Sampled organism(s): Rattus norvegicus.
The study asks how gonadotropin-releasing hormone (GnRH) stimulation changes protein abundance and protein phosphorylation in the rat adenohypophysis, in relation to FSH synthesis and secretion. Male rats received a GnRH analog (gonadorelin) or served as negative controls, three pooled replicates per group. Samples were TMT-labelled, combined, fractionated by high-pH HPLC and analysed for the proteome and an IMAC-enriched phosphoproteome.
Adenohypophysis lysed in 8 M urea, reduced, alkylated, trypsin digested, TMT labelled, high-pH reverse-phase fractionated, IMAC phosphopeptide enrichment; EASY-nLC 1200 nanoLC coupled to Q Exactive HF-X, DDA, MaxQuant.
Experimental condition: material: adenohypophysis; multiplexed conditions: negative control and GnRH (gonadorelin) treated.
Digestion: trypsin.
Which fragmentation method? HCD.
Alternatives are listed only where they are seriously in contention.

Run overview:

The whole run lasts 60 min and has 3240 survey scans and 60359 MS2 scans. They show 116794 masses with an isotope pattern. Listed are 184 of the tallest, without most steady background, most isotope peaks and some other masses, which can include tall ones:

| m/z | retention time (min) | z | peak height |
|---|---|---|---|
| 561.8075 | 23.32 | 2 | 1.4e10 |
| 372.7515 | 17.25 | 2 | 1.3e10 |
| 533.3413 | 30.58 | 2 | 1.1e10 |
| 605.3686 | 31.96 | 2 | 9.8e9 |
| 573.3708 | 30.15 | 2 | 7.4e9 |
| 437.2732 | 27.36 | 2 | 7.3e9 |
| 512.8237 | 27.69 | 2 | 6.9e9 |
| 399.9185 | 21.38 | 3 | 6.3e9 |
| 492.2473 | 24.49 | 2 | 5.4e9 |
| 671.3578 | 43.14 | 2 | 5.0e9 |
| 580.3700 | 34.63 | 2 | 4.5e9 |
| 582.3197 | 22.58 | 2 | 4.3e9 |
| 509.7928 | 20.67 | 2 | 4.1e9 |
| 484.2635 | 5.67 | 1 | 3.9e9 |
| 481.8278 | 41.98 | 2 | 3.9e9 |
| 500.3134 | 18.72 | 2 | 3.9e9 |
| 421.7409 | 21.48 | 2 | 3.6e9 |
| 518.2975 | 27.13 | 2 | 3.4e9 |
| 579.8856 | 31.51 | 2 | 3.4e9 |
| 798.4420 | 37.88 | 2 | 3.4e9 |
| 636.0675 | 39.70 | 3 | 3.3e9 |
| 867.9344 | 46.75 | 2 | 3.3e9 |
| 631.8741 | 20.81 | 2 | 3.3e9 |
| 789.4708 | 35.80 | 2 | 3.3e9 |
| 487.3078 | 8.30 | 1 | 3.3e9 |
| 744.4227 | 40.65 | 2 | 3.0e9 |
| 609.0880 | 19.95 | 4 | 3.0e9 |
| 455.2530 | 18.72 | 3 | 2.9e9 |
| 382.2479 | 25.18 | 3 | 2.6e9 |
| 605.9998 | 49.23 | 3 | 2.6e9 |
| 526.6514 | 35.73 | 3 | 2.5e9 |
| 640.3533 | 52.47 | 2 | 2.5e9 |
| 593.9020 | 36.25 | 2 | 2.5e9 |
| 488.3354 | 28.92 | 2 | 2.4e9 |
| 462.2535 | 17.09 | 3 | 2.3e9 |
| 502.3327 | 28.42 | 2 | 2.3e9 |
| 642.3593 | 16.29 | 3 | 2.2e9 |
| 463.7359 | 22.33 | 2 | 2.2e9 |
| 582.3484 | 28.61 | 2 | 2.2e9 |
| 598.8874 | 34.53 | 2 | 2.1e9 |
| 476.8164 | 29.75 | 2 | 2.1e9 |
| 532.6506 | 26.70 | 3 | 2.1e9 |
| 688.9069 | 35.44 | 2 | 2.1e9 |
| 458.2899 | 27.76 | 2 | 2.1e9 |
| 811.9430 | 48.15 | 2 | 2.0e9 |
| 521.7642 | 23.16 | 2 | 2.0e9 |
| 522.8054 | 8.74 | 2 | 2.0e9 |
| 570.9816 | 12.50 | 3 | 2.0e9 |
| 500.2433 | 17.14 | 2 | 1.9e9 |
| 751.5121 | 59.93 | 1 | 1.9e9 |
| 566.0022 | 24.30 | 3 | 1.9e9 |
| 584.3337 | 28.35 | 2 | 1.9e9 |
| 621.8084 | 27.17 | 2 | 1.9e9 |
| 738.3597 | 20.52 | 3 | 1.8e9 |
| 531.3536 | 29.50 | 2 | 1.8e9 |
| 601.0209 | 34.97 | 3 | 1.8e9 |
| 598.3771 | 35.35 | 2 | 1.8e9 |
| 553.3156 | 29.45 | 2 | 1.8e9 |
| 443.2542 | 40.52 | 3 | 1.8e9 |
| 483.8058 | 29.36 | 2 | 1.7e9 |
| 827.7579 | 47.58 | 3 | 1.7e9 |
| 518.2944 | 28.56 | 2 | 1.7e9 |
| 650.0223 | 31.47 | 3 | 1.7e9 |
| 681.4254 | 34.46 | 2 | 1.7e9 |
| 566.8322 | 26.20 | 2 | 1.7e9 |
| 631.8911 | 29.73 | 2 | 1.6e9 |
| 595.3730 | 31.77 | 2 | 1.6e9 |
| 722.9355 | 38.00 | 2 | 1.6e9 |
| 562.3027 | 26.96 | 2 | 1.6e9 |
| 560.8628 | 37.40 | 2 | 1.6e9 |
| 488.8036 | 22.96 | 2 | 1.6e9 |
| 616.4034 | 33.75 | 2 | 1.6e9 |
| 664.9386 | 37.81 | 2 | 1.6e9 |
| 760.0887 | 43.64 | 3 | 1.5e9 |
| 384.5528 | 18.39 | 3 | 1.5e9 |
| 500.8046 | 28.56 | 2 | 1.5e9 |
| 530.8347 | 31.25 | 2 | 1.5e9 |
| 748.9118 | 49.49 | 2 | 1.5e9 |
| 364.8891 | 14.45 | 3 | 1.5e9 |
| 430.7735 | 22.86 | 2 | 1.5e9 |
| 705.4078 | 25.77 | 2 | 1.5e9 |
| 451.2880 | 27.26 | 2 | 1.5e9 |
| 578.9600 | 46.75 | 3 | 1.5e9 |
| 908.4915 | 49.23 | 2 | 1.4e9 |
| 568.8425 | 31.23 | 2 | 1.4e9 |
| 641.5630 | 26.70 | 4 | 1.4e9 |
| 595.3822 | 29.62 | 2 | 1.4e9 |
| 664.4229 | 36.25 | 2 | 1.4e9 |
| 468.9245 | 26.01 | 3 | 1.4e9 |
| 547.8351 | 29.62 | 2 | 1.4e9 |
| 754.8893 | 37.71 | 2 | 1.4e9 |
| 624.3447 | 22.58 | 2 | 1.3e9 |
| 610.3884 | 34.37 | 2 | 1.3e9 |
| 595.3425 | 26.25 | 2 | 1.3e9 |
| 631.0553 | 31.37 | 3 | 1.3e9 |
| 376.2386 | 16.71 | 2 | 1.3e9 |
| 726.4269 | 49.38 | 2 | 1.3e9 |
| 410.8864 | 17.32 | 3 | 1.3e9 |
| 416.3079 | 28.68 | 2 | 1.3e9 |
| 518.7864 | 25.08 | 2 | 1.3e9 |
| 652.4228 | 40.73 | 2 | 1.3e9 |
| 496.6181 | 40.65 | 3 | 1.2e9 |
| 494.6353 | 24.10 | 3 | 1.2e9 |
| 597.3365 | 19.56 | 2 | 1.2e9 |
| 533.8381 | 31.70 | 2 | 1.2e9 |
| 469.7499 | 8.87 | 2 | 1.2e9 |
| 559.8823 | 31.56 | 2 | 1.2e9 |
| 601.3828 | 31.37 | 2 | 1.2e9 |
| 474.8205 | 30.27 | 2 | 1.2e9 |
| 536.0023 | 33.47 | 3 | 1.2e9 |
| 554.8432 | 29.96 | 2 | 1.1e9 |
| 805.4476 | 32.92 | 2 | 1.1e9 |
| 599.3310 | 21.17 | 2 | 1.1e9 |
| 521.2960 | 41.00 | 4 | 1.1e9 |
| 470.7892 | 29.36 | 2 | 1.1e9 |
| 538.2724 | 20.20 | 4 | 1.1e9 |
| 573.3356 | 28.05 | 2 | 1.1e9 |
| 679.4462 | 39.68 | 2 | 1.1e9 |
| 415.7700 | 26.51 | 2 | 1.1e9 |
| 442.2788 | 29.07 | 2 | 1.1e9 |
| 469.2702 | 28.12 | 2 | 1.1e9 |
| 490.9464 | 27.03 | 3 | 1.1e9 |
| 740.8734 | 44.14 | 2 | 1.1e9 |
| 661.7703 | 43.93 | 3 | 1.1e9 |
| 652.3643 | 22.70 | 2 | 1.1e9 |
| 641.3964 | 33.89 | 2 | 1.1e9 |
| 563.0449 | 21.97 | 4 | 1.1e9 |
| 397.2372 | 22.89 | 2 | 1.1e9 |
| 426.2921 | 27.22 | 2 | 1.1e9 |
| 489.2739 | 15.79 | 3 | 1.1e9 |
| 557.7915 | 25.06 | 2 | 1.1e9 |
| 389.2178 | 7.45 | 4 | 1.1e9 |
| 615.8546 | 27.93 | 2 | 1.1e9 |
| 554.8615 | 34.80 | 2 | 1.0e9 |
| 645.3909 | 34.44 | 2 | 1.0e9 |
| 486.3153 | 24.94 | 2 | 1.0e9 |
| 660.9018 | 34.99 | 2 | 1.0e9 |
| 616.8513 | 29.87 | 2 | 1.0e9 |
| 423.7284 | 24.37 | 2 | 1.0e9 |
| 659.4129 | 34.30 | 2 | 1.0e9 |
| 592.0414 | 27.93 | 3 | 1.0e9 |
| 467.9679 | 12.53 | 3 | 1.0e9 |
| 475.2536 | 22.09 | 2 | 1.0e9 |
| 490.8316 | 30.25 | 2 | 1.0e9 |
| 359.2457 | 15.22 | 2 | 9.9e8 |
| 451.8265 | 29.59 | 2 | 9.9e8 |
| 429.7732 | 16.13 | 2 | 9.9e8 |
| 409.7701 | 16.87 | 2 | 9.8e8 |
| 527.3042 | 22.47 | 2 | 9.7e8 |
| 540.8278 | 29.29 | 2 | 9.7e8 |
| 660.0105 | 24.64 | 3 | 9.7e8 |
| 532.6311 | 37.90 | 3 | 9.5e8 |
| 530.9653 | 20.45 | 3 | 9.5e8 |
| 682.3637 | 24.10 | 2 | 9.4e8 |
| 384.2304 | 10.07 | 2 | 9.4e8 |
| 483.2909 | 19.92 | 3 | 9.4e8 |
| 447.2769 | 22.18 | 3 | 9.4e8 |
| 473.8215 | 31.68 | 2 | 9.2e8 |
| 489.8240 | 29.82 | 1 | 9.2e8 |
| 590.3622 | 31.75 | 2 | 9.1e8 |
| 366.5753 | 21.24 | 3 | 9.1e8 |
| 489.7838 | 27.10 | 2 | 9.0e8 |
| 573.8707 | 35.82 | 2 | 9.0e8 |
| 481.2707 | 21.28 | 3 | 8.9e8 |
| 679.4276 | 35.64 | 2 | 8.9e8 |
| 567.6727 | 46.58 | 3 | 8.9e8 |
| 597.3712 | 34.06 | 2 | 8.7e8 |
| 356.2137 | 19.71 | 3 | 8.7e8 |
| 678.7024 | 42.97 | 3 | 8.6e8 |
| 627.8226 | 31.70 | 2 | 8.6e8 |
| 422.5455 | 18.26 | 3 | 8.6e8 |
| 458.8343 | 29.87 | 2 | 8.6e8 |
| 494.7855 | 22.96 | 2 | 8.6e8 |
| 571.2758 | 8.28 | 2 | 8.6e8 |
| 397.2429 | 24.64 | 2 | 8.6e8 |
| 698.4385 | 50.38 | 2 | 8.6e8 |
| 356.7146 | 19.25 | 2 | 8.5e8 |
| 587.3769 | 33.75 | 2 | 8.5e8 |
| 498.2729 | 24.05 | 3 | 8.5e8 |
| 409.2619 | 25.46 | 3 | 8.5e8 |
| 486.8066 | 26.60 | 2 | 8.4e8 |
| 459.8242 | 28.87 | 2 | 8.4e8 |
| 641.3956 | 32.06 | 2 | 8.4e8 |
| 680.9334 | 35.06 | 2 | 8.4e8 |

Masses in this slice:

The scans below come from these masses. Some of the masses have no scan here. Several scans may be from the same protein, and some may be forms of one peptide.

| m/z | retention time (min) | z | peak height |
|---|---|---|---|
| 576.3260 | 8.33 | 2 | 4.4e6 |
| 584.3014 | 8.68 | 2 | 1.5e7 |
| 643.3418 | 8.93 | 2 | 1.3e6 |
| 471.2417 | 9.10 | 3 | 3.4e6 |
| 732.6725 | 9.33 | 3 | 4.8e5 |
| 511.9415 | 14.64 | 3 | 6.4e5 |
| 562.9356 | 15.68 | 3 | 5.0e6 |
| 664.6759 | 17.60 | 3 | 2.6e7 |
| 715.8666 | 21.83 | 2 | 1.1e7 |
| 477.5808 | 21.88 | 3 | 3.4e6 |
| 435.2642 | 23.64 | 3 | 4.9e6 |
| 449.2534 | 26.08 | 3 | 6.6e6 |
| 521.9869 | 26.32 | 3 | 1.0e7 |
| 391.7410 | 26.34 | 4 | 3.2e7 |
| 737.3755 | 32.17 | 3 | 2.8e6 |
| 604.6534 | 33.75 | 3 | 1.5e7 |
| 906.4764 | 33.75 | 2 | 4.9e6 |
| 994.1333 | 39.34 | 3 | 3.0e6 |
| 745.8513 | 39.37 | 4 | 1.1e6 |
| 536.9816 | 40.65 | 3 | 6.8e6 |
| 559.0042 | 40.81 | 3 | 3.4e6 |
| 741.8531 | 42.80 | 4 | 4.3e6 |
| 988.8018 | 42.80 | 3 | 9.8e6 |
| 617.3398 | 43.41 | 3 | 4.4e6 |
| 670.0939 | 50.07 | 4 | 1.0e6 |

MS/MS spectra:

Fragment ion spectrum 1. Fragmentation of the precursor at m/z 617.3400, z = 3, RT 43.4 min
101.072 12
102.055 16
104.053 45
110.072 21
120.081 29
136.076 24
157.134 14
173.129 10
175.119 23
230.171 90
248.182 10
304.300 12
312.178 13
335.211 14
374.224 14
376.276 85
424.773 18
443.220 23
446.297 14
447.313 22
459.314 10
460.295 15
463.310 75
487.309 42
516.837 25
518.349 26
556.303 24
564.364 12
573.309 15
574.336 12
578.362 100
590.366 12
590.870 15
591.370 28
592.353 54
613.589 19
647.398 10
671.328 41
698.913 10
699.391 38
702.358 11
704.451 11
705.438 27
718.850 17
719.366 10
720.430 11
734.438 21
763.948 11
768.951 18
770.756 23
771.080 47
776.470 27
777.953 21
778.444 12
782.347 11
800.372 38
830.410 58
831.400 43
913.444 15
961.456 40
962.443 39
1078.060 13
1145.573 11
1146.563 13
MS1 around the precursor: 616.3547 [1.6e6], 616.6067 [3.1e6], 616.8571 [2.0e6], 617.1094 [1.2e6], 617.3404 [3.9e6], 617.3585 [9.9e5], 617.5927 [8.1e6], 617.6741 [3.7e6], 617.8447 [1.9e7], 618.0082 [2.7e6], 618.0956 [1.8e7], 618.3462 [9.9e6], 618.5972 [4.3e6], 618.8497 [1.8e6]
Shortlist:
1. [+229.1629]-EVDEQMLAIQ[+0.9840]SK[+229.1629] (0.98)
Fragment matches:
y1	376.276
y2	463.310
y3	592.353
y4	705.438
y5	776.470
b3	573.309
b4	702.358
b5	830.410
b6	961.456
b8	1145.573
y3-H2O	574.336
imm. Q	101.072
imm. E	102.055
imm. M	104.053
intact tag	230.171

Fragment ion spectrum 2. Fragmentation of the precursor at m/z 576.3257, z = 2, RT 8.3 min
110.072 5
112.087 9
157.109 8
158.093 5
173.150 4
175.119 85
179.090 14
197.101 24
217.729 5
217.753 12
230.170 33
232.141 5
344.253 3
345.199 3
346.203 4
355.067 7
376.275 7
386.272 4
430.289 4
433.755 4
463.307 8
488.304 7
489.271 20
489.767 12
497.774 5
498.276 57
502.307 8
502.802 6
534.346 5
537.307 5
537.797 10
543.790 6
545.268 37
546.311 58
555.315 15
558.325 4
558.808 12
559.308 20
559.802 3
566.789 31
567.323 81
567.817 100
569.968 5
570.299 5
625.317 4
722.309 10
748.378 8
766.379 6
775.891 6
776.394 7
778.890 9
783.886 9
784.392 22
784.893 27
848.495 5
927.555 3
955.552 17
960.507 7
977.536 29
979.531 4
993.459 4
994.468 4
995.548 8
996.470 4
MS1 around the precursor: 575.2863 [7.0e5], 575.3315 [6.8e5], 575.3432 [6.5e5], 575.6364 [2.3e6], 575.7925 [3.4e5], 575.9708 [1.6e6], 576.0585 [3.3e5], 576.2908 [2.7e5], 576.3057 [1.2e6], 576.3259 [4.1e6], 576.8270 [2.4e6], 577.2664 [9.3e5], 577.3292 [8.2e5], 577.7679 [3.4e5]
Shortlist: no reliable match

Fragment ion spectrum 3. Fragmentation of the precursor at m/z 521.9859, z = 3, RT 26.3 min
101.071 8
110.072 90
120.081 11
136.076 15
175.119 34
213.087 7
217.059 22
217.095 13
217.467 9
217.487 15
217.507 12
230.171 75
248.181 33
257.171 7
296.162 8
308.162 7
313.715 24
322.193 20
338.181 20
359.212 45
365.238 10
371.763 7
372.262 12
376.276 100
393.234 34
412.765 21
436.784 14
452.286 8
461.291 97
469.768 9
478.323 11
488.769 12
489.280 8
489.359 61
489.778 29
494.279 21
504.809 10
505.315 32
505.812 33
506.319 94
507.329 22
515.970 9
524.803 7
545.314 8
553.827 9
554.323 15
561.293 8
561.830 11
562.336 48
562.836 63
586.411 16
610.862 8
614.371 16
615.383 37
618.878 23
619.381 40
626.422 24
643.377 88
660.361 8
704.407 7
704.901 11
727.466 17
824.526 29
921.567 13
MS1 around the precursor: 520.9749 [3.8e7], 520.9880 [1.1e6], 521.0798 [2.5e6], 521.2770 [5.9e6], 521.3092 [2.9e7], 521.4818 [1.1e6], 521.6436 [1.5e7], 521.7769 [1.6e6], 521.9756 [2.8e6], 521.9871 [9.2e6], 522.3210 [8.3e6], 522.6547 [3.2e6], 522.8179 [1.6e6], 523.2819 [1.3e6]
Shortlist:
1. [+229.1629]-YLHPPTHLK[+229.1629] (0.99)
Fragment matches:
y1	376.276
y2	489.359
y3	626.422
y3++	313.715
y4	727.466
y5	824.526
y5++	412.765
y6	921.567
y6++	461.291
b1	393.234
b2	506.319
b3	643.377
b3++	322.193
b6++	469.768
y6-H2O++	452.286
a1	365.238
a2	478.323
a3	615.383
int PPT	296.162
imm. H	110.072
imm. Y	136.076
intact tag	230.171

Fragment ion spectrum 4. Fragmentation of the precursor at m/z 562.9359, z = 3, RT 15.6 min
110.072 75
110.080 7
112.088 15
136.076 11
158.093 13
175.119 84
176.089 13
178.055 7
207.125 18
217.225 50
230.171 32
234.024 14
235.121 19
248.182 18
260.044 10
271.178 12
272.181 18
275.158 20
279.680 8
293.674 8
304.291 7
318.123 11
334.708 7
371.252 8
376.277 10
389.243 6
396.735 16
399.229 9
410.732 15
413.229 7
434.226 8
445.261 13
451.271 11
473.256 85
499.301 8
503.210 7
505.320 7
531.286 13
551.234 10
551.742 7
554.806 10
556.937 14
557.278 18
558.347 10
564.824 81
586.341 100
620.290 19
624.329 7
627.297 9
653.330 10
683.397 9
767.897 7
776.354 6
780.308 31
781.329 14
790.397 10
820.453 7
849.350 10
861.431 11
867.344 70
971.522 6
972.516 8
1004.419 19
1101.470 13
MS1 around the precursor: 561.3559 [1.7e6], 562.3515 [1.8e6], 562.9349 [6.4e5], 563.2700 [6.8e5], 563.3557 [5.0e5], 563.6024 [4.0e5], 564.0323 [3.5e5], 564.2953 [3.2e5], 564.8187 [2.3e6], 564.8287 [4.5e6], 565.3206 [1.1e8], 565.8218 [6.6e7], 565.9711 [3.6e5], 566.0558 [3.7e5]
Shortlist:
1. [+229.1629]-NEIPHSC[+57.0215]GEVC[+57.0215]R (0.99)
Fragment matches:
y1	175.119
y3	434.226
y5	620.290
y6	780.308
y7	867.344
y8	1004.419
y9	1101.470
y9++	551.234
b2	473.256
b3	586.341
b4	683.397
b5	820.453
b5++	410.732
b9++	627.297
y1-NH3	158.093
y2-NH3	318.123
y7-H2O	849.350
a2	445.261
a3	558.347
p-H2O+++	556.937
int PH-CO	207.125
int PH	235.121
imm. H	110.072
imm. R-NH3	112.088
intact tag	230.171

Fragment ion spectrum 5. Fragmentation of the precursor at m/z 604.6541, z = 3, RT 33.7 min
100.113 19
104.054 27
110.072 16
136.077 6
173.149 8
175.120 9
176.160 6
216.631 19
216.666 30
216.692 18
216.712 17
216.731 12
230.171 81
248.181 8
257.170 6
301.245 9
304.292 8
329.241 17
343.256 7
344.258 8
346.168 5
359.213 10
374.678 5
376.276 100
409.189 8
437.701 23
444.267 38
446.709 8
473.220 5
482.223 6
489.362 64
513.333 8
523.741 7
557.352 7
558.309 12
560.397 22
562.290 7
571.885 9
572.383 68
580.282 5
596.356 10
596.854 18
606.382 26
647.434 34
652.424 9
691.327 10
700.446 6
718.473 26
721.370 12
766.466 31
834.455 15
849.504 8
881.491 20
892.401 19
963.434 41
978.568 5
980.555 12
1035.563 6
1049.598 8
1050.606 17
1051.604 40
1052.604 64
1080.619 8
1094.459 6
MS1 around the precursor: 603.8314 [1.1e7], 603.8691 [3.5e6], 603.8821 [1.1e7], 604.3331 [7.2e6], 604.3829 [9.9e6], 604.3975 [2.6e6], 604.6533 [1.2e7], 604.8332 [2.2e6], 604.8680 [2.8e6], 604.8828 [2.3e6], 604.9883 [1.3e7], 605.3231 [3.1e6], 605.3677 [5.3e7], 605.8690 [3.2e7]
Shortlist:
1. [+229.1629]-SMNEGSGAMASALK[+229.1629] (0.99)
Fragment matches:
y1	376.276
y2	489.362
y3	560.397
y4	647.434
y5	718.473
y6	849.504
b3	562.290
b4	691.327
b7	892.401
b8	963.434
b9	1094.459
y5-H2O	700.446
imm. M	104.054
intact tag	230.171

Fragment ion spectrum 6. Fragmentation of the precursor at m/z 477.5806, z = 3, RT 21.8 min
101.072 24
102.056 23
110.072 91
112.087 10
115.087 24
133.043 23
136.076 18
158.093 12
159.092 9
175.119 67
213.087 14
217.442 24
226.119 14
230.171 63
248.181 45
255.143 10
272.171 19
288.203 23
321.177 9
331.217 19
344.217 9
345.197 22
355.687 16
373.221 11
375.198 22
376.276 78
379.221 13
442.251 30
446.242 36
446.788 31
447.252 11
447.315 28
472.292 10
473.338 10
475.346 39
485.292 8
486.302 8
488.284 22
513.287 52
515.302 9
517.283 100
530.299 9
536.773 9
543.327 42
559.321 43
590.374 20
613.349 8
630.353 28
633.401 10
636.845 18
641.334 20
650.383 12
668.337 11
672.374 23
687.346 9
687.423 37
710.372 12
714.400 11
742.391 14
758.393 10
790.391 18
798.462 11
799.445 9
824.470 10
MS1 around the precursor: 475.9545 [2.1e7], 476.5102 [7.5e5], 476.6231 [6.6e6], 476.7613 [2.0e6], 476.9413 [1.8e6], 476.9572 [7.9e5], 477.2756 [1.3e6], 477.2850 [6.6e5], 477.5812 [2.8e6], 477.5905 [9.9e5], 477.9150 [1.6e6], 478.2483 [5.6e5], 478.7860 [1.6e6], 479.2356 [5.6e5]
Shortlist:
1. [+229.1629]-DPAQC[+57.0215]AAIAER (0.99)
Fragment matches:
y1	175.119
y3	375.198
y4	488.284
y5	559.321
y6	630.353
y7	790.391
b1	345.197
b2	442.251
b3	513.287
y1-NH3	158.093
a3	485.292
imm. Q	101.072
imm. E	102.056
imm. R-NH3	112.087
imm. C(cam)	133.043
intact tag	230.171

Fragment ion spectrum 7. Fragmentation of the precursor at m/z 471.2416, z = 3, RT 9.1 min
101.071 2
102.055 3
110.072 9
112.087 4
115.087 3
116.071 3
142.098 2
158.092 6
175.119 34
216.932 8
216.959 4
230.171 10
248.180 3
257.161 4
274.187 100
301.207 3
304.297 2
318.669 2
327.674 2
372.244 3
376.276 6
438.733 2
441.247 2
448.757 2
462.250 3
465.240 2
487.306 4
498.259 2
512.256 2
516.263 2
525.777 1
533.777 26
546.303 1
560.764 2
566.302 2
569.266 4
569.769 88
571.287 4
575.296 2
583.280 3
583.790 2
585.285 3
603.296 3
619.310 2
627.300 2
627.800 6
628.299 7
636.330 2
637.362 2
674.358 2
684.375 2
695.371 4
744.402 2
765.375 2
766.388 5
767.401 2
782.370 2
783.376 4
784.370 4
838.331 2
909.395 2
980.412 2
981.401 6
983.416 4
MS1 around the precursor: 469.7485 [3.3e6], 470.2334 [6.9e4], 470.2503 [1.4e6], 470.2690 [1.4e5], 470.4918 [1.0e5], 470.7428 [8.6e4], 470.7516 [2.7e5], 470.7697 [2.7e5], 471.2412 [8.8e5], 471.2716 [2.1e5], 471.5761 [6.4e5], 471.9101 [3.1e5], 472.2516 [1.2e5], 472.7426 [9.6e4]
Shortlist: unassigned

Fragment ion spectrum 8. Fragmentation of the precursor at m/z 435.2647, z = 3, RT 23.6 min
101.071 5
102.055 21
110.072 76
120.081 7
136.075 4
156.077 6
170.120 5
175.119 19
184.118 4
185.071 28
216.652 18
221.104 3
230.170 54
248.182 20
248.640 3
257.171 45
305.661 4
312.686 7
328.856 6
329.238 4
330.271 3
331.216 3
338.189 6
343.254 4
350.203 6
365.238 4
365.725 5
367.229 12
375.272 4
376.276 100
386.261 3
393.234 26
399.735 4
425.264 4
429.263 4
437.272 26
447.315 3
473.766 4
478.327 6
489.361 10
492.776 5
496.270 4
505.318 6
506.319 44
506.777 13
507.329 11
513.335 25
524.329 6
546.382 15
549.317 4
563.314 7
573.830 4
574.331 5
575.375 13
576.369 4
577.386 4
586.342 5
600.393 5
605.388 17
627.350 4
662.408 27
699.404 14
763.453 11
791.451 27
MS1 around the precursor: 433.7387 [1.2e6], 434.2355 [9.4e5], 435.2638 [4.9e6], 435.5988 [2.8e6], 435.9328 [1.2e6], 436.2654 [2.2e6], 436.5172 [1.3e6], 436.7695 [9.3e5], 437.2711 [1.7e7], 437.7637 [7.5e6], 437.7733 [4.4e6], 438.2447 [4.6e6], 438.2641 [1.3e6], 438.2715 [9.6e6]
Shortlist:
1. [+229.1629]-YLVGEHK[+229.1629] (0.99)
Fragment matches:
y1	376.276
y2	513.335
y2++	257.171
y4	699.404
y4++	350.203
y5++	399.735
b1	393.234
b2	506.319
b3	605.388
b4	662.408
b5	791.451
y3-H2O++	312.686
a1	365.238
a2	478.327
a3	577.386
a5	763.453
p-H2O+++	429.263
imm. E	102.055
imm. H	110.072
imm. Y	136.075
intact tag	230.170

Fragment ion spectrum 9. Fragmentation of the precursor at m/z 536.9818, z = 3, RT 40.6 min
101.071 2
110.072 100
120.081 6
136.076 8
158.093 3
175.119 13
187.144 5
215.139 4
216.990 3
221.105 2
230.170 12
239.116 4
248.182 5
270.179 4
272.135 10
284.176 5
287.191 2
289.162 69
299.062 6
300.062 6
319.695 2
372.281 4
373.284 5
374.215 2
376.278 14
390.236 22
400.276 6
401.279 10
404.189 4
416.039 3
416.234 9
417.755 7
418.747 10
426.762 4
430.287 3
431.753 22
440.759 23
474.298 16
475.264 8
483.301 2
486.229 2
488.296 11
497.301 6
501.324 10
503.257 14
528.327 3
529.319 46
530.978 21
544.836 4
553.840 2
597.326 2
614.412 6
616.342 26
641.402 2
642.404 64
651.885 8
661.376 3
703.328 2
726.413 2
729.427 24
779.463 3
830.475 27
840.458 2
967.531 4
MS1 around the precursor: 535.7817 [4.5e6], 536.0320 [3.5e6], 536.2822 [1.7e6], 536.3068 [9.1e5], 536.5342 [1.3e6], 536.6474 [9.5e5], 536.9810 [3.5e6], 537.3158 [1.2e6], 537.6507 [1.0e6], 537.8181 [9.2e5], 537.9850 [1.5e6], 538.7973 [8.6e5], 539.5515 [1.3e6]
Shortlist:
1. [+229.1629]-EGIIHTLIVDNR (0.98)
Fragment matches:
y1	175.119
y2	289.162
y3	404.189
y4	503.257
y5	616.342
y6	729.427
y7	830.475
y8	967.531
b2	416.234
b3	529.319
b4	642.404
b5	779.463
b5++	390.236
b6++	440.759
b7++	497.301
b8++	553.840
y1-NH3	158.093
y2-NH3	272.135
y4-NH3	486.229
y8-H2O++	475.264
b6-H2O++	431.753
b7-H2O++	488.296
b8-H2O++	544.836
b10-H2O++	651.885
a3	501.324
a4	614.412
p-H2O+++	530.978
int TL-CO	187.144
int TL	215.139
int HT-H2O	221.105
int HT	239.116
imm. H	110.072
intact tag	230.170

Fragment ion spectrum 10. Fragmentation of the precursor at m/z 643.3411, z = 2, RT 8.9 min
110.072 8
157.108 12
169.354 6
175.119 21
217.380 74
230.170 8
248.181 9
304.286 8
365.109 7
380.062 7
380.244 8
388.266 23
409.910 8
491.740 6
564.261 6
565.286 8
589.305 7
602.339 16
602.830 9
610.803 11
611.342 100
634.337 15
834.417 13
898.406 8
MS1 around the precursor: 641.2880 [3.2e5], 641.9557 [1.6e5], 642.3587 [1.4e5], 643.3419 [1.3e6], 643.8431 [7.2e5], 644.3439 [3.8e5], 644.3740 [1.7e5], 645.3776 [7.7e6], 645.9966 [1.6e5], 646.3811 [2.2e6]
Shortlist: no confident match

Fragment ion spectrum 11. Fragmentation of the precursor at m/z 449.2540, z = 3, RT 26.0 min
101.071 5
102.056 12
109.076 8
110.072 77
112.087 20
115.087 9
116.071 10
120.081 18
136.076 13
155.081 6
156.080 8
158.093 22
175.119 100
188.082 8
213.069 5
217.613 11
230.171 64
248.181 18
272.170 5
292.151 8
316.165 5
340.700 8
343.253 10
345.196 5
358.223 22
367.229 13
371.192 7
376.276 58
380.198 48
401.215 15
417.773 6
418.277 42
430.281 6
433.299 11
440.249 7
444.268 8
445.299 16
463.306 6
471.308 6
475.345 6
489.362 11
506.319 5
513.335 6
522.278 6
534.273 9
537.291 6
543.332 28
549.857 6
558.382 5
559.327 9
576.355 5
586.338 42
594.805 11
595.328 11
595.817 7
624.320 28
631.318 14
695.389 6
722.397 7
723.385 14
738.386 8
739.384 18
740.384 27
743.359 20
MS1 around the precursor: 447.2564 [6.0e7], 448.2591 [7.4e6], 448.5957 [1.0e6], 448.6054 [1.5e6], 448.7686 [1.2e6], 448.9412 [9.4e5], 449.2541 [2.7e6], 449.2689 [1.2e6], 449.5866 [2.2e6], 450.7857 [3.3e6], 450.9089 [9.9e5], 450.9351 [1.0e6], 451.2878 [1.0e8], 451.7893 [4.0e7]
Shortlist:
1. [+229.1629]-LSERPPFDR (0.70)
Fragment matches:
y1	175.119
y4	534.273
y5	631.318
y5++	316.165
b1	343.253
b2	430.281
b3	559.327
b4++	358.223
y1-NH3	158.093
imm. E	102.056
imm. R-NH3	112.087
imm. F	120.081
intact tag	230.171

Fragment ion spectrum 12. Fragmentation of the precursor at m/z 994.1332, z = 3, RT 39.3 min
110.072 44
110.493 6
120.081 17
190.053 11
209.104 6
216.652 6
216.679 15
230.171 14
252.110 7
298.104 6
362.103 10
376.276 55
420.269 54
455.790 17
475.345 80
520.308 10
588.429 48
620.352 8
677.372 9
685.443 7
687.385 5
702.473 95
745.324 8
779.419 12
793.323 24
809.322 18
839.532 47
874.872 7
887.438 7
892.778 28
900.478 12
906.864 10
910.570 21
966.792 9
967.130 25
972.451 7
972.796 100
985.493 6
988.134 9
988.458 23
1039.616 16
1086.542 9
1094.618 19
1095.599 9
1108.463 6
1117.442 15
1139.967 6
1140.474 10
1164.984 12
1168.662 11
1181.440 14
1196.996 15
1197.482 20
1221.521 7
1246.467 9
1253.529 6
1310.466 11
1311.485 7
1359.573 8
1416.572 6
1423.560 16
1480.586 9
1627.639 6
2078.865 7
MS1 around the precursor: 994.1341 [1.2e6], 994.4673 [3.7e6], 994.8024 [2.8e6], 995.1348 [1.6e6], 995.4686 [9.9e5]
Shortlist:
1. [+42.0106]-M[+15.9949]DGYQRPC[+57.0215]DEIGFNAEEAHNIVK[+229.1629] (0.99)
Fragment matches:
y1	376.276
y2	475.345
y3	588.429
y4	702.473
y5	839.532
y5++	420.269
y6	910.570
y6++	455.790
y7	1039.616
y7++	520.308
y8	1168.662
y9++	620.352
y10++	677.372
y12++	779.419
y14++	900.478
y17++	1086.542
y21+++	892.778
b1	190.053
b3	362.103
b6	809.322
b9	1181.440
b10	1310.466
b11	1423.560
b12	1480.586
b13	1627.639
b15++	906.864
b19++	1139.967
b20++	1196.996
b21++	1253.529
y4-NH3	685.443
b3-CH4SO	298.104
b6-CH4SO	745.324
b9-CH4SO	1117.442
b11-CH4SO	1359.573
p-CH4SO+++	972.796
p-H2O+++	988.134
p-NH3+++	988.458
int AH	209.104
int HN	252.110
imm. H	110.072
imm. F	120.081
intact tag	230.171
b19++ iso1	1140.474

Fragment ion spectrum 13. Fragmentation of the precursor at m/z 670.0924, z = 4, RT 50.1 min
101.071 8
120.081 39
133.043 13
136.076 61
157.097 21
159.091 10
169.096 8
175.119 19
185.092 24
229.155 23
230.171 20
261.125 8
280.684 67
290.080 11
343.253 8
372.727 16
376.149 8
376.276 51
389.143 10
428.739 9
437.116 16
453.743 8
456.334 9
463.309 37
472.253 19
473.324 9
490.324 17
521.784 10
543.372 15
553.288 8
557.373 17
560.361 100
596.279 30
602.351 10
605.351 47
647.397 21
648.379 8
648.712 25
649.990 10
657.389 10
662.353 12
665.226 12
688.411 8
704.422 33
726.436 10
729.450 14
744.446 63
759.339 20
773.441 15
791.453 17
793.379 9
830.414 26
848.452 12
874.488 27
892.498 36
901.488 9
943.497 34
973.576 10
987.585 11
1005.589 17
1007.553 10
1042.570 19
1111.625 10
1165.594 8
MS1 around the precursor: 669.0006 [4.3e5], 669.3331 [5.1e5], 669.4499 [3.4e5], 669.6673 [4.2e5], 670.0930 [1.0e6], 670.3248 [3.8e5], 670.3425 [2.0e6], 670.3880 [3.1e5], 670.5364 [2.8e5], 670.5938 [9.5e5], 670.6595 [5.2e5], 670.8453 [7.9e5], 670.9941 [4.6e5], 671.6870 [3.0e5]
Shortlist:
1. [+229.1629]-FIDVSTLC[+57.0215]EM[+15.9949]LDYTPSPSK[+229.1629] (0.99)
Fragment matches:
y1	376.276
y2	463.309
y3	560.361
y3++	280.684
y4	647.397
y5	744.446
y5++	372.727
b2	490.324
b3	605.351
b4	704.422
b5	791.453
b6	892.498
b7	1005.589
y5-H2O	726.436
y8-H2O++	553.288
b5-H2O	773.441
b6-H2O	874.488
int PS-CO	157.097
int PS	185.092
int M[+15.9949]L	261.125
int C[+57.0215]E	290.080
int C[+57.0215]EM[+15.9949]	437.116
imm. F	120.081
imm. C(cam)	133.043
imm. Y	136.076
intact tag	230.171

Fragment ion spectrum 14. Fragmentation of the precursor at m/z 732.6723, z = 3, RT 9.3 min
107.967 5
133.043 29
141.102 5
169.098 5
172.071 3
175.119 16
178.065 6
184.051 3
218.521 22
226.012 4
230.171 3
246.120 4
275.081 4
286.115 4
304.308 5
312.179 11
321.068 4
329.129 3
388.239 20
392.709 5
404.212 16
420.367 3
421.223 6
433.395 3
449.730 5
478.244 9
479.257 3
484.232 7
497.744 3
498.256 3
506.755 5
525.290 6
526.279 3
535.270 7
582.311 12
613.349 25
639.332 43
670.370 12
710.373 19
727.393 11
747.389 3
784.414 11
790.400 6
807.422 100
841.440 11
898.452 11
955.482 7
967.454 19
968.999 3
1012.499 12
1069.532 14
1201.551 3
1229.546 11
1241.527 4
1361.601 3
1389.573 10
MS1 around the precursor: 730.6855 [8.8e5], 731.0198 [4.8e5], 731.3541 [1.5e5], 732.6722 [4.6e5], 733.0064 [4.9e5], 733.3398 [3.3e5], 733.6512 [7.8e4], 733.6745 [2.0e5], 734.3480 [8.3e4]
Shortlist:
1. [+229.1629]-GTPQGGGGGGGGC[+57.0215]C[+57.0215]PAGGGGVHR (0.99)
Fragment matches:
y1	175.119
y2	312.179
y5	525.290
y6	582.311
y7	639.332
y8	710.373
y9	807.422
y9++	404.212
y10	967.454
y10++	484.232
y13	1241.527
b2	388.239
b4	613.349
b5	670.370
b6	727.393
b7	784.414
b8	841.440
b9	898.452
b10	955.482
b11	1012.499
b12	1069.532
b13	1229.546
b14	1389.573
y9-NH3	790.400
a13	1201.551
int PA-CO	141.102
int PA	169.098
int GGG	172.071
int GGC[+57.0215]	275.081
int C[+57.0215]C[+57.0215]	321.068
int C[+57.0215]PA	329.129
imm. C(cam)	133.043
intact tag	230.171

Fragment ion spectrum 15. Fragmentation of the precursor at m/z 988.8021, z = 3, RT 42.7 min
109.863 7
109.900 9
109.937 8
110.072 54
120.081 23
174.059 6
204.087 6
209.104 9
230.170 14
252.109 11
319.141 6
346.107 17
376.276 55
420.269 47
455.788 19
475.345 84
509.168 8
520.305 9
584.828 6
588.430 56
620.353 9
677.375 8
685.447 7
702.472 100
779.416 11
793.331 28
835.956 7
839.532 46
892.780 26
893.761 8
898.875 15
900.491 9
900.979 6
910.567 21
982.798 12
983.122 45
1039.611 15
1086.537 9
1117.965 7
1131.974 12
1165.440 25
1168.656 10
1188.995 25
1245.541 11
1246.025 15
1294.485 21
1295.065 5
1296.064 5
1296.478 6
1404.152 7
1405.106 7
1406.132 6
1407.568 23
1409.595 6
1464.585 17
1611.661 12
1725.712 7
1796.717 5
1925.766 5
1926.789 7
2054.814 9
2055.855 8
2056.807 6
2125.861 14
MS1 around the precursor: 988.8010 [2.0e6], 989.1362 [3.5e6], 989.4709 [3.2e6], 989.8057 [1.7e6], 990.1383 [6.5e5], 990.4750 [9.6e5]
Compared with scan 12, the neutral mass is about 15.99 Da lighter. Recurring here: scan 12's y7, y7++, y8, y9++, y10++, y12++, y17++ and y21+++. Moved by the same mass: scan 12's b1 to 174.059, b3 to 346.107, b6 to 793.331, b9 to 1165.440, b10 to 1294.485.
Shortlist:
1. [+42.0106]-MDGYQRPC[+57.0215]DEIGFNAEEAHNIVK[+229.1629] (0.99)
Fragment matches:
y1	376.276
y2	475.345
y3	588.430
y4	702.472
y5	839.532
y5++	420.269
y6	910.567
y6++	455.788
y7	1039.611
y7++	520.305
y8	1168.656
y8++	584.828
y9++	620.353
y10++	677.375
y12++	779.416
y13++	835.956
y17++	1086.537
y21+++	892.780
b1	174.059
b3	346.107
b4	509.168
b6	793.331
b9	1165.440
b10	1294.485
b11	1407.568
b12	1464.585
b13	1611.661
b14	1725.712
b15++	898.875
b16	1925.766
b17	2054.814
b18	2125.861
b19++	1131.974
b20++	1188.995
b22++	1295.065
y4-NH3	685.447
p-H2O+++	982.798
p-NH3+++	983.122
int AH	209.104
int HN	252.109
int GFN	319.141
imm. H	110.072
imm. F	120.081
intact tag	230.170

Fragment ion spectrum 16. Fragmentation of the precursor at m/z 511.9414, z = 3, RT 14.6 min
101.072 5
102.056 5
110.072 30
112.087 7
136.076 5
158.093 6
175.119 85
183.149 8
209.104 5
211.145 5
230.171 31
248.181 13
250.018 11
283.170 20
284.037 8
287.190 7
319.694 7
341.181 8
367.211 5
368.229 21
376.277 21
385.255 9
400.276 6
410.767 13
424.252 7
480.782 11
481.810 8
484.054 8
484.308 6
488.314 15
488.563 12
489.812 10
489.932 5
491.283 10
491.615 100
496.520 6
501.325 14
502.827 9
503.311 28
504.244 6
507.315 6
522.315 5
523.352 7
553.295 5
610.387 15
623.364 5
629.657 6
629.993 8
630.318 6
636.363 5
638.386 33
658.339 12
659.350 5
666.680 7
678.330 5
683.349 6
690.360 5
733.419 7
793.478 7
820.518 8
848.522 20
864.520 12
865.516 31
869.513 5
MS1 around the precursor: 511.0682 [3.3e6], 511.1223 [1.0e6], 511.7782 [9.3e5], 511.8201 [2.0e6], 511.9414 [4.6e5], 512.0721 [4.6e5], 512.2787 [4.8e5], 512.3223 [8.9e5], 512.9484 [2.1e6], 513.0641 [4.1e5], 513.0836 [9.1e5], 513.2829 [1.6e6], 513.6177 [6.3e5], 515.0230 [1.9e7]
Shortlist:
1. [+229.1629]-GHEQENSFK[+229.1629] (0.90)
Fragment matches:
y1	376.277
y2	523.352
b1	287.190
b2	424.252
b3	553.295
b4++	341.181
imm. Q	101.072
imm. E	102.056
imm. H	110.072
intact tag	230.171
Likely also present: [+229.1629]-GLTHPIR, 2+, precursor 511.82. Ions: y1 175.119, y3 385.255, b2 400.276, b3 501.325, y4 522.315, y5 623.364, b4 638.386, b6 848.522

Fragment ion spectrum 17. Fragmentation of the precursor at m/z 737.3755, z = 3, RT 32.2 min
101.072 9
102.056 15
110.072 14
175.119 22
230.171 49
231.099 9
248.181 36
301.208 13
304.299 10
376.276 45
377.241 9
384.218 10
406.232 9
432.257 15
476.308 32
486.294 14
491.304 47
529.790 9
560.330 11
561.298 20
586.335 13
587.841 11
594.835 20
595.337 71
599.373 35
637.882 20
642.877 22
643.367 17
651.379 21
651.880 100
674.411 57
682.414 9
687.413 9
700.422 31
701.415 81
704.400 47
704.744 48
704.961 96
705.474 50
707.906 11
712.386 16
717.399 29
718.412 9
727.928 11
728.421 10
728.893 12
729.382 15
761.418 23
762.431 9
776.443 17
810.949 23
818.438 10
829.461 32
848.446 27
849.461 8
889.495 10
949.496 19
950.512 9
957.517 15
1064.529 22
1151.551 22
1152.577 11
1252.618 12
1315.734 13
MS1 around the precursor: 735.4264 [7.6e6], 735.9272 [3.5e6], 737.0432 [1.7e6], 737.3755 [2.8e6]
Shortlist:
1. [+229.1629]-AQGLTEQTSDTSSLESVAR via the M+1 peak (0.99)
Fragment matches:
y1	175.119
y4	432.257
y5	561.298
y7	761.418
y8	848.446
y9	949.496
y10	1064.529
y11	1151.551
y12	1252.618
b1	301.208
b3	486.294
b4	599.373
b5	700.422
b6	829.461
b7	957.517
b5-H2O	682.414
imm. Q	101.072
imm. E	102.056
intact tag	230.171

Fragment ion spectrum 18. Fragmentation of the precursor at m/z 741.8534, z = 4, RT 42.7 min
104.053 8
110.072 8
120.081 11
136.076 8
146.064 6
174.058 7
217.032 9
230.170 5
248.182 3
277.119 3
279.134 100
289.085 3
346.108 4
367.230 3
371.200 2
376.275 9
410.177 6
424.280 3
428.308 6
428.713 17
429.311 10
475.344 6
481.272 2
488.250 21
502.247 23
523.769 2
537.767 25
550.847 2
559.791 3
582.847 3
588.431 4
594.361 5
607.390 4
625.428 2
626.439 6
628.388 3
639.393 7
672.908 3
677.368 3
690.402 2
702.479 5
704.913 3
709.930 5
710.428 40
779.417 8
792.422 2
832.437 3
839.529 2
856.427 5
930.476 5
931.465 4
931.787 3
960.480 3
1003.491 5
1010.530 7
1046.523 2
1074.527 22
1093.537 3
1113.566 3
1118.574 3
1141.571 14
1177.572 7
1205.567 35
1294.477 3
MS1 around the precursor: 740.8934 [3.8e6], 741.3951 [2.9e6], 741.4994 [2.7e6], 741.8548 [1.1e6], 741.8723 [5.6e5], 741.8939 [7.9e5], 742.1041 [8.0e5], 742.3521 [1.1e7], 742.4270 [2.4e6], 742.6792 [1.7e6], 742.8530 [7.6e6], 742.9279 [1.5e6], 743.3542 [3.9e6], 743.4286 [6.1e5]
Same neutral mass as scan 15, in a different charge state and at about the same time. Shared peaks include that scan's b10, y1, y2, y3, y4, y5, y10++ and y12++.
Shortlist:
1. [+42.0106]-MDGYQRPC[+57.0215]DEIGFNAEEAHNIVK[+229.1629] (0.99)
Fragment matches:
y1	376.275
y2	475.344
y3	588.431
y4	702.479
y5	839.529
y10++	677.368
y12++	779.417
b1	174.058
b2	289.085
b3	346.108
b10	1294.477
a1	146.064
imm. M	104.053
imm. H	110.072
imm. F	120.081
imm. Y	136.076
intact tag	230.170

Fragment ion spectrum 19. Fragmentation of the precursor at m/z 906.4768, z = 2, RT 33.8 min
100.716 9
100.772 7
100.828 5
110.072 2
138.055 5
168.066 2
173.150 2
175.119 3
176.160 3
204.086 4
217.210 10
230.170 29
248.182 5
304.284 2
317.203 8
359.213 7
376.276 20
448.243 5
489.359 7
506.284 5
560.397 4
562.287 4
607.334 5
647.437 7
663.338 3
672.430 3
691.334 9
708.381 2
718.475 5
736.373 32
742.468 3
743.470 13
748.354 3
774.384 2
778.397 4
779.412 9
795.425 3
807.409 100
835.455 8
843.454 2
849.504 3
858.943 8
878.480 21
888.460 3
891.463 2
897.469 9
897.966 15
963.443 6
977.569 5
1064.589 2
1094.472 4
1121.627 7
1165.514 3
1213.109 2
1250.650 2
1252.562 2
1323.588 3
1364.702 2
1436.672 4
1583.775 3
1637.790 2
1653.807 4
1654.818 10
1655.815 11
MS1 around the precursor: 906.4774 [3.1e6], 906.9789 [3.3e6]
Same neutral mass as scan 5, in a different charge state and at about the same time. The peaks in common include scan 5's b8, b9, y1, y2, y3, y4, y5 and y6.
Shortlist:
1. [+229.1629]-SMNEGSGAMASALK[+229.1629] (0.99)
Fragment matches:
y1	376.276
y2	489.359
y3	560.397
y4	647.437
y5	718.475
y6	849.504
y8	977.569
y9	1064.589
y10	1121.627
y11	1250.650
y12	1364.702
b1	317.203
b2	448.243
b3	562.287
b4	691.334
b5	748.354
b8	963.443
b9	1094.472
b10	1165.514
b11	1252.562
b12	1323.588
b13	1436.672
a4	663.338
p-H2O++	897.469
p-NH3++	897.966
intact tag	230.170

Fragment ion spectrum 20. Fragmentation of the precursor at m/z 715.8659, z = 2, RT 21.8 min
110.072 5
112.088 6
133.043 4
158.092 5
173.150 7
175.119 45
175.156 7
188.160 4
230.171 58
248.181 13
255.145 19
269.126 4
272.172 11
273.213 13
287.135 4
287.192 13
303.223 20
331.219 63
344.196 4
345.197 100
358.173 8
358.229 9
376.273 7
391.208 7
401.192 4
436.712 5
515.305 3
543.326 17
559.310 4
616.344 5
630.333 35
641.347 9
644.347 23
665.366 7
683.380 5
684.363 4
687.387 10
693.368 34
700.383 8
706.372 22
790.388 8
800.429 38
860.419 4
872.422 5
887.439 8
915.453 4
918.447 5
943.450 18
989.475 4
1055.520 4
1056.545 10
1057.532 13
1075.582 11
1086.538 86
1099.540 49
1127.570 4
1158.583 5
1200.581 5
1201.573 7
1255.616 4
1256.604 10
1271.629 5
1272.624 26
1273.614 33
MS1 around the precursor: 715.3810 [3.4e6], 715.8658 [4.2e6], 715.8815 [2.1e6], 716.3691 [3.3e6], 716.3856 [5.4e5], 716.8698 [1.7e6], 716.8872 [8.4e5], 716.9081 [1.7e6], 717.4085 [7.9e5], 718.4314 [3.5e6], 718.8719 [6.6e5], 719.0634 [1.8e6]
The same neutral mass as scan 6, in a different charge state and at about the same time. The peaks in common include scan 6's b1, y1 and y7.
Shortlist:
1. [+229.1629]-DPAQC[+57.0215]AAIAER (0.99)
Fragment matches:
y1	175.119
y7	790.388
y8	918.447
y9	989.475
y10	1086.538
b1	345.197
b4	641.347
b6	872.422
b7	943.450
b8	1056.545
b9	1127.570
b10	1256.604
y1-NH3	158.092
y2-NH3	287.135
y3-NH3	358.173
a7	915.453
imm. R-NH3	112.088
imm. C(cam)	133.043
intact tag	230.171

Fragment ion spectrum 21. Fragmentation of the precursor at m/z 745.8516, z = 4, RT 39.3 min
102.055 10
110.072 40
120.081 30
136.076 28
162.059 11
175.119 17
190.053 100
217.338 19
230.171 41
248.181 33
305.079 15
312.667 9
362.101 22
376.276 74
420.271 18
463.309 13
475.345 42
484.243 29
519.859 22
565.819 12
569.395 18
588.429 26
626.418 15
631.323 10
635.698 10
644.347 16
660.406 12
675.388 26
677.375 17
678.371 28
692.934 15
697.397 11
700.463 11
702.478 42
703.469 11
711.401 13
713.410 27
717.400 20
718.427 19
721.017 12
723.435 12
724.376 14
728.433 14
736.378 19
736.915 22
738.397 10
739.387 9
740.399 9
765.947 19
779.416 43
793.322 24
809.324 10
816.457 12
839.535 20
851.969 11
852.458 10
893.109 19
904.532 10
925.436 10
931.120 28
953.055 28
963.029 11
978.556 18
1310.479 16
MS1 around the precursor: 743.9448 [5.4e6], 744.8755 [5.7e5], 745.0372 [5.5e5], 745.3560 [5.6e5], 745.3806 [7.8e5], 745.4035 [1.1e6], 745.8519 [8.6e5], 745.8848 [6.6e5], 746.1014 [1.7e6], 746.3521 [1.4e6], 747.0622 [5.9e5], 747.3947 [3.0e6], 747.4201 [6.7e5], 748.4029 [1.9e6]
The same neutral mass as scan 12, in a different charge state and at about the same time. Shared peaks include scan 12's y1, y2, y3, y4, y5, y5++, y10++ and y12++.
Shortlist:
1. [+42.0106]-M[+15.9949]DGYQRPC[+57.0215]DEIGFNAEEAHNIVK[+229.1629] (0.99)
Fragment matches:
y1	376.276
y2	475.345
y3	588.429
y4	702.478
y5	839.535
y5++	420.271
y10++	677.375
y12++	779.416
y22+++	931.120
b1	190.053
b2	305.079
b3	362.101
b6	809.324
b10	1310.479
a1	162.059
imm. E	102.055
imm. H	110.072
imm. F	120.081
imm. Y	136.076
intact tag	230.171

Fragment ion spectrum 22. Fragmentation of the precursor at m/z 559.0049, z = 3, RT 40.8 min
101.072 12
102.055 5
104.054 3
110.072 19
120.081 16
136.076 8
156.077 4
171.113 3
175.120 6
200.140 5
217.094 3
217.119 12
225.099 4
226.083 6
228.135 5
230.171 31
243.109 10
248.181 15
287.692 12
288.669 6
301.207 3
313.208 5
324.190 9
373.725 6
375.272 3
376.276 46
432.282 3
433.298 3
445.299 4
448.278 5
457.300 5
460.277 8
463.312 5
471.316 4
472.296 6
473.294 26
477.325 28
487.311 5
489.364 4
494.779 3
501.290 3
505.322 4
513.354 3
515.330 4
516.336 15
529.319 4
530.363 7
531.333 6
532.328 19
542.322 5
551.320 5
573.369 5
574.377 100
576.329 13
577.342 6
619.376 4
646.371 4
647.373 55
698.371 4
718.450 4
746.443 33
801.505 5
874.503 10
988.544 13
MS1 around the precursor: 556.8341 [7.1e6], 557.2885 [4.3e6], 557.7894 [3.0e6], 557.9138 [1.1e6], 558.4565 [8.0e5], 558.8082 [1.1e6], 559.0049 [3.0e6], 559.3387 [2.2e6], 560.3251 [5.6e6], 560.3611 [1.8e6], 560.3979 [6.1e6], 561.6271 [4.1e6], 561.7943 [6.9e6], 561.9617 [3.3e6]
Shortlist:
1. [+229.1629]-AFQAVQNLPTK[+229.1629] (0.99)
Fragment matches:
y1	376.276
y2	477.325
y3	574.377
y3++	287.692
y5	801.505
b1	301.207
b2	448.278
b4	647.373
b5	746.443
b6	874.503
b7	988.544
a4	619.376
a5	718.450
int AV	171.113
int VQ-CO	200.140
int VQ	228.135
int QN	243.109
imm. Q	101.072
imm. F	120.081
intact tag	230.171

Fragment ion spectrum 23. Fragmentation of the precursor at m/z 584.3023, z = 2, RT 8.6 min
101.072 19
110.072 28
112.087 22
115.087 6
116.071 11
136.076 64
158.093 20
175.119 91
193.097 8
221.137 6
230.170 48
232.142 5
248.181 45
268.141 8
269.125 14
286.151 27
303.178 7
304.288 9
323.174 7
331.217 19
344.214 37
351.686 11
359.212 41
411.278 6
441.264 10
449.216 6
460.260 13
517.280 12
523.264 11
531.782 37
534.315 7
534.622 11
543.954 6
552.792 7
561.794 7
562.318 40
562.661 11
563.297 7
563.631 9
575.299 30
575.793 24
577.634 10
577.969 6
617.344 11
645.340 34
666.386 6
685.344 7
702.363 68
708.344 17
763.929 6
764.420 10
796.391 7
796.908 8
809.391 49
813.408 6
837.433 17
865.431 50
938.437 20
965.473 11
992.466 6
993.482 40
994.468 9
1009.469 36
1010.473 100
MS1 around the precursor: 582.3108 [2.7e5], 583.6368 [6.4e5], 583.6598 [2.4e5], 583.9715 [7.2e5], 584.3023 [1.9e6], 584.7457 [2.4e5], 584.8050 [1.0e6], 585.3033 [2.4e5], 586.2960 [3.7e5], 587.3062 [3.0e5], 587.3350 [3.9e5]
Shortlist:
1. [+229.1629]-ETGQGYQR (0.99)
Fragment matches:
y1	175.119
y2	303.178
y4	523.264
y6	708.344
y7	809.391
b1	359.212
b2	460.260
b3	517.280
b4	645.340
b5	702.363
b6	865.431
b7	993.482
y1-NH3	158.093
y2-NH3	286.151
y3-NH3	449.216
b5-NH3	685.344
a1	331.217
a4	617.344
a6	837.433
p-H2O++	575.299
p-NH3++	575.793
imm. Q	101.072
imm. R-NH3	112.087
imm. Y	136.076
intact tag	230.170

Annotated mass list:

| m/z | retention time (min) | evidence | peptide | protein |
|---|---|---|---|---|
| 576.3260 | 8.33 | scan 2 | unassigned | - |
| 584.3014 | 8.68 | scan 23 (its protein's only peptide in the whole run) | [+229.1629]-ETGQGYQR | Apom (rests on one peptide) |
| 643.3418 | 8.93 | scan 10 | unassigned | - |
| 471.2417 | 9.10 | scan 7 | unassigned | - |
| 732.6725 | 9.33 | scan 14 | [+229.1629]-GTPQGGGGGGGGC[+57.0215]C[+57.0215]PAGGGGVHR | Zxdb |
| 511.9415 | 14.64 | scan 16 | [+229.1629]-GHEQENSFK[+229.1629] | Zxdb |
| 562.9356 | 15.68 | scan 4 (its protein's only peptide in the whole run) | [+229.1629]-NEIPHSC[+57.0215]GEVC[+57.0215]R | Nfx1 (rests on one peptide) |
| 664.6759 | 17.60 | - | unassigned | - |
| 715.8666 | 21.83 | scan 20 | [+229.1629]-DPAQC[+57.0215]AAIAER | Nudcd1 |
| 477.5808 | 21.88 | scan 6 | [+229.1629]-DPAQC[+57.0215]AAIAER | Nudcd1 |
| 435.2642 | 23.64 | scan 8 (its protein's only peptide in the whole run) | [+229.1629]-YLVGEHK[+229.1629] | Fem1a (rests on one peptide) |
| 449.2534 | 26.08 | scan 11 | [+229.1629]-LSERPPFDR (uncertain) | Arhgap18, if the peptide is right |
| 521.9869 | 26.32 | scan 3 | [+229.1629]-YLHPPTHLK[+229.1629] | Mbnl2 |
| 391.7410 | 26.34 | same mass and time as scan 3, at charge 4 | [+229.1629]-YLHPPTHLK[+229.1629] | Mbnl2 |
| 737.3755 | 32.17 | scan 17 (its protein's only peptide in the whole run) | [+229.1629]-AQGLTEQTSDTSSLESVAR via the M+1 peak | Nfx1 (rests on one peptide) |
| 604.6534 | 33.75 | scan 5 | [+229.1629]-SMNEGSGAMASALK[+229.1629] | Mpi |
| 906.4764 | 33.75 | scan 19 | [+229.1629]-SMNEGSGAMASALK[+229.1629] | Mpi |
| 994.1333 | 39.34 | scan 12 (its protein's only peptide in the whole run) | [+42.0106]-M[+15.9949]DGYQRPC[+57.0215]DEIGFNAEEAHNIVK[+229.1629] | Dynlt3 (rests on one peptide) |
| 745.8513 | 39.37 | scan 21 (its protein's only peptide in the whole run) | [+42.0106]-M[+15.9949]DGYQRPC[+57.0215]DEIGFNAEEAHNIVK[+229.1629] | Dynlt3 (rests on one peptide) |
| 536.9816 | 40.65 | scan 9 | [+229.1629]-EGIIHTLIVDNR | Faim |
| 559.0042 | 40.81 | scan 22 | [+229.1629]-AFQAVQNLPTK[+229.1629] | Arhgap18 |
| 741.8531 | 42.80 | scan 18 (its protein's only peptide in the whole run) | [+42.0106]-MDGYQRPC[+57.0215]DEIGFNAEEAHNIVK[+229.1629] | Dynlt3 (rests on one peptide) |
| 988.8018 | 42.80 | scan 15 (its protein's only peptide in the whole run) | [+42.0106]-MDGYQRPC[+57.0215]DEIGFNAEEAHNIVK[+229.1629] | Dynlt3 (rests on one peptide) |
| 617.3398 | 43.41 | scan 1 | [+229.1629]-EVDEQMLAIQ[+0.9840]SK[+229.1629] | Tubb3 |
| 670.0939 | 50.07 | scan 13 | [+229.1629]-FIDVSTLC[+57.0215]EM[+15.9949]LDYTPSPSK[+229.1629] | Mpi |

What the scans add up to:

- Scans 4 and 17: 2 peptides of Nuclear transcription factor, X-box binding 1 (Nfx1, A0ABK0M1C8). These scans cover residues 118-136 and 428-439 of its 1128 residues.
- Scans 5, 13 and 19: 2 peptides of Mannose-6-phosphate isomerase (Mpi, Q68FX1). These scans cover residues 182-195 and 302-320 of its 423 residues.
- Scans 14 and 16: 2 peptides of Zinc finger, X-linked, duplicated B (Zxdb, A0ABK0LQ59). These scans cover residues 11-33 and 447-455 of its 897 residues.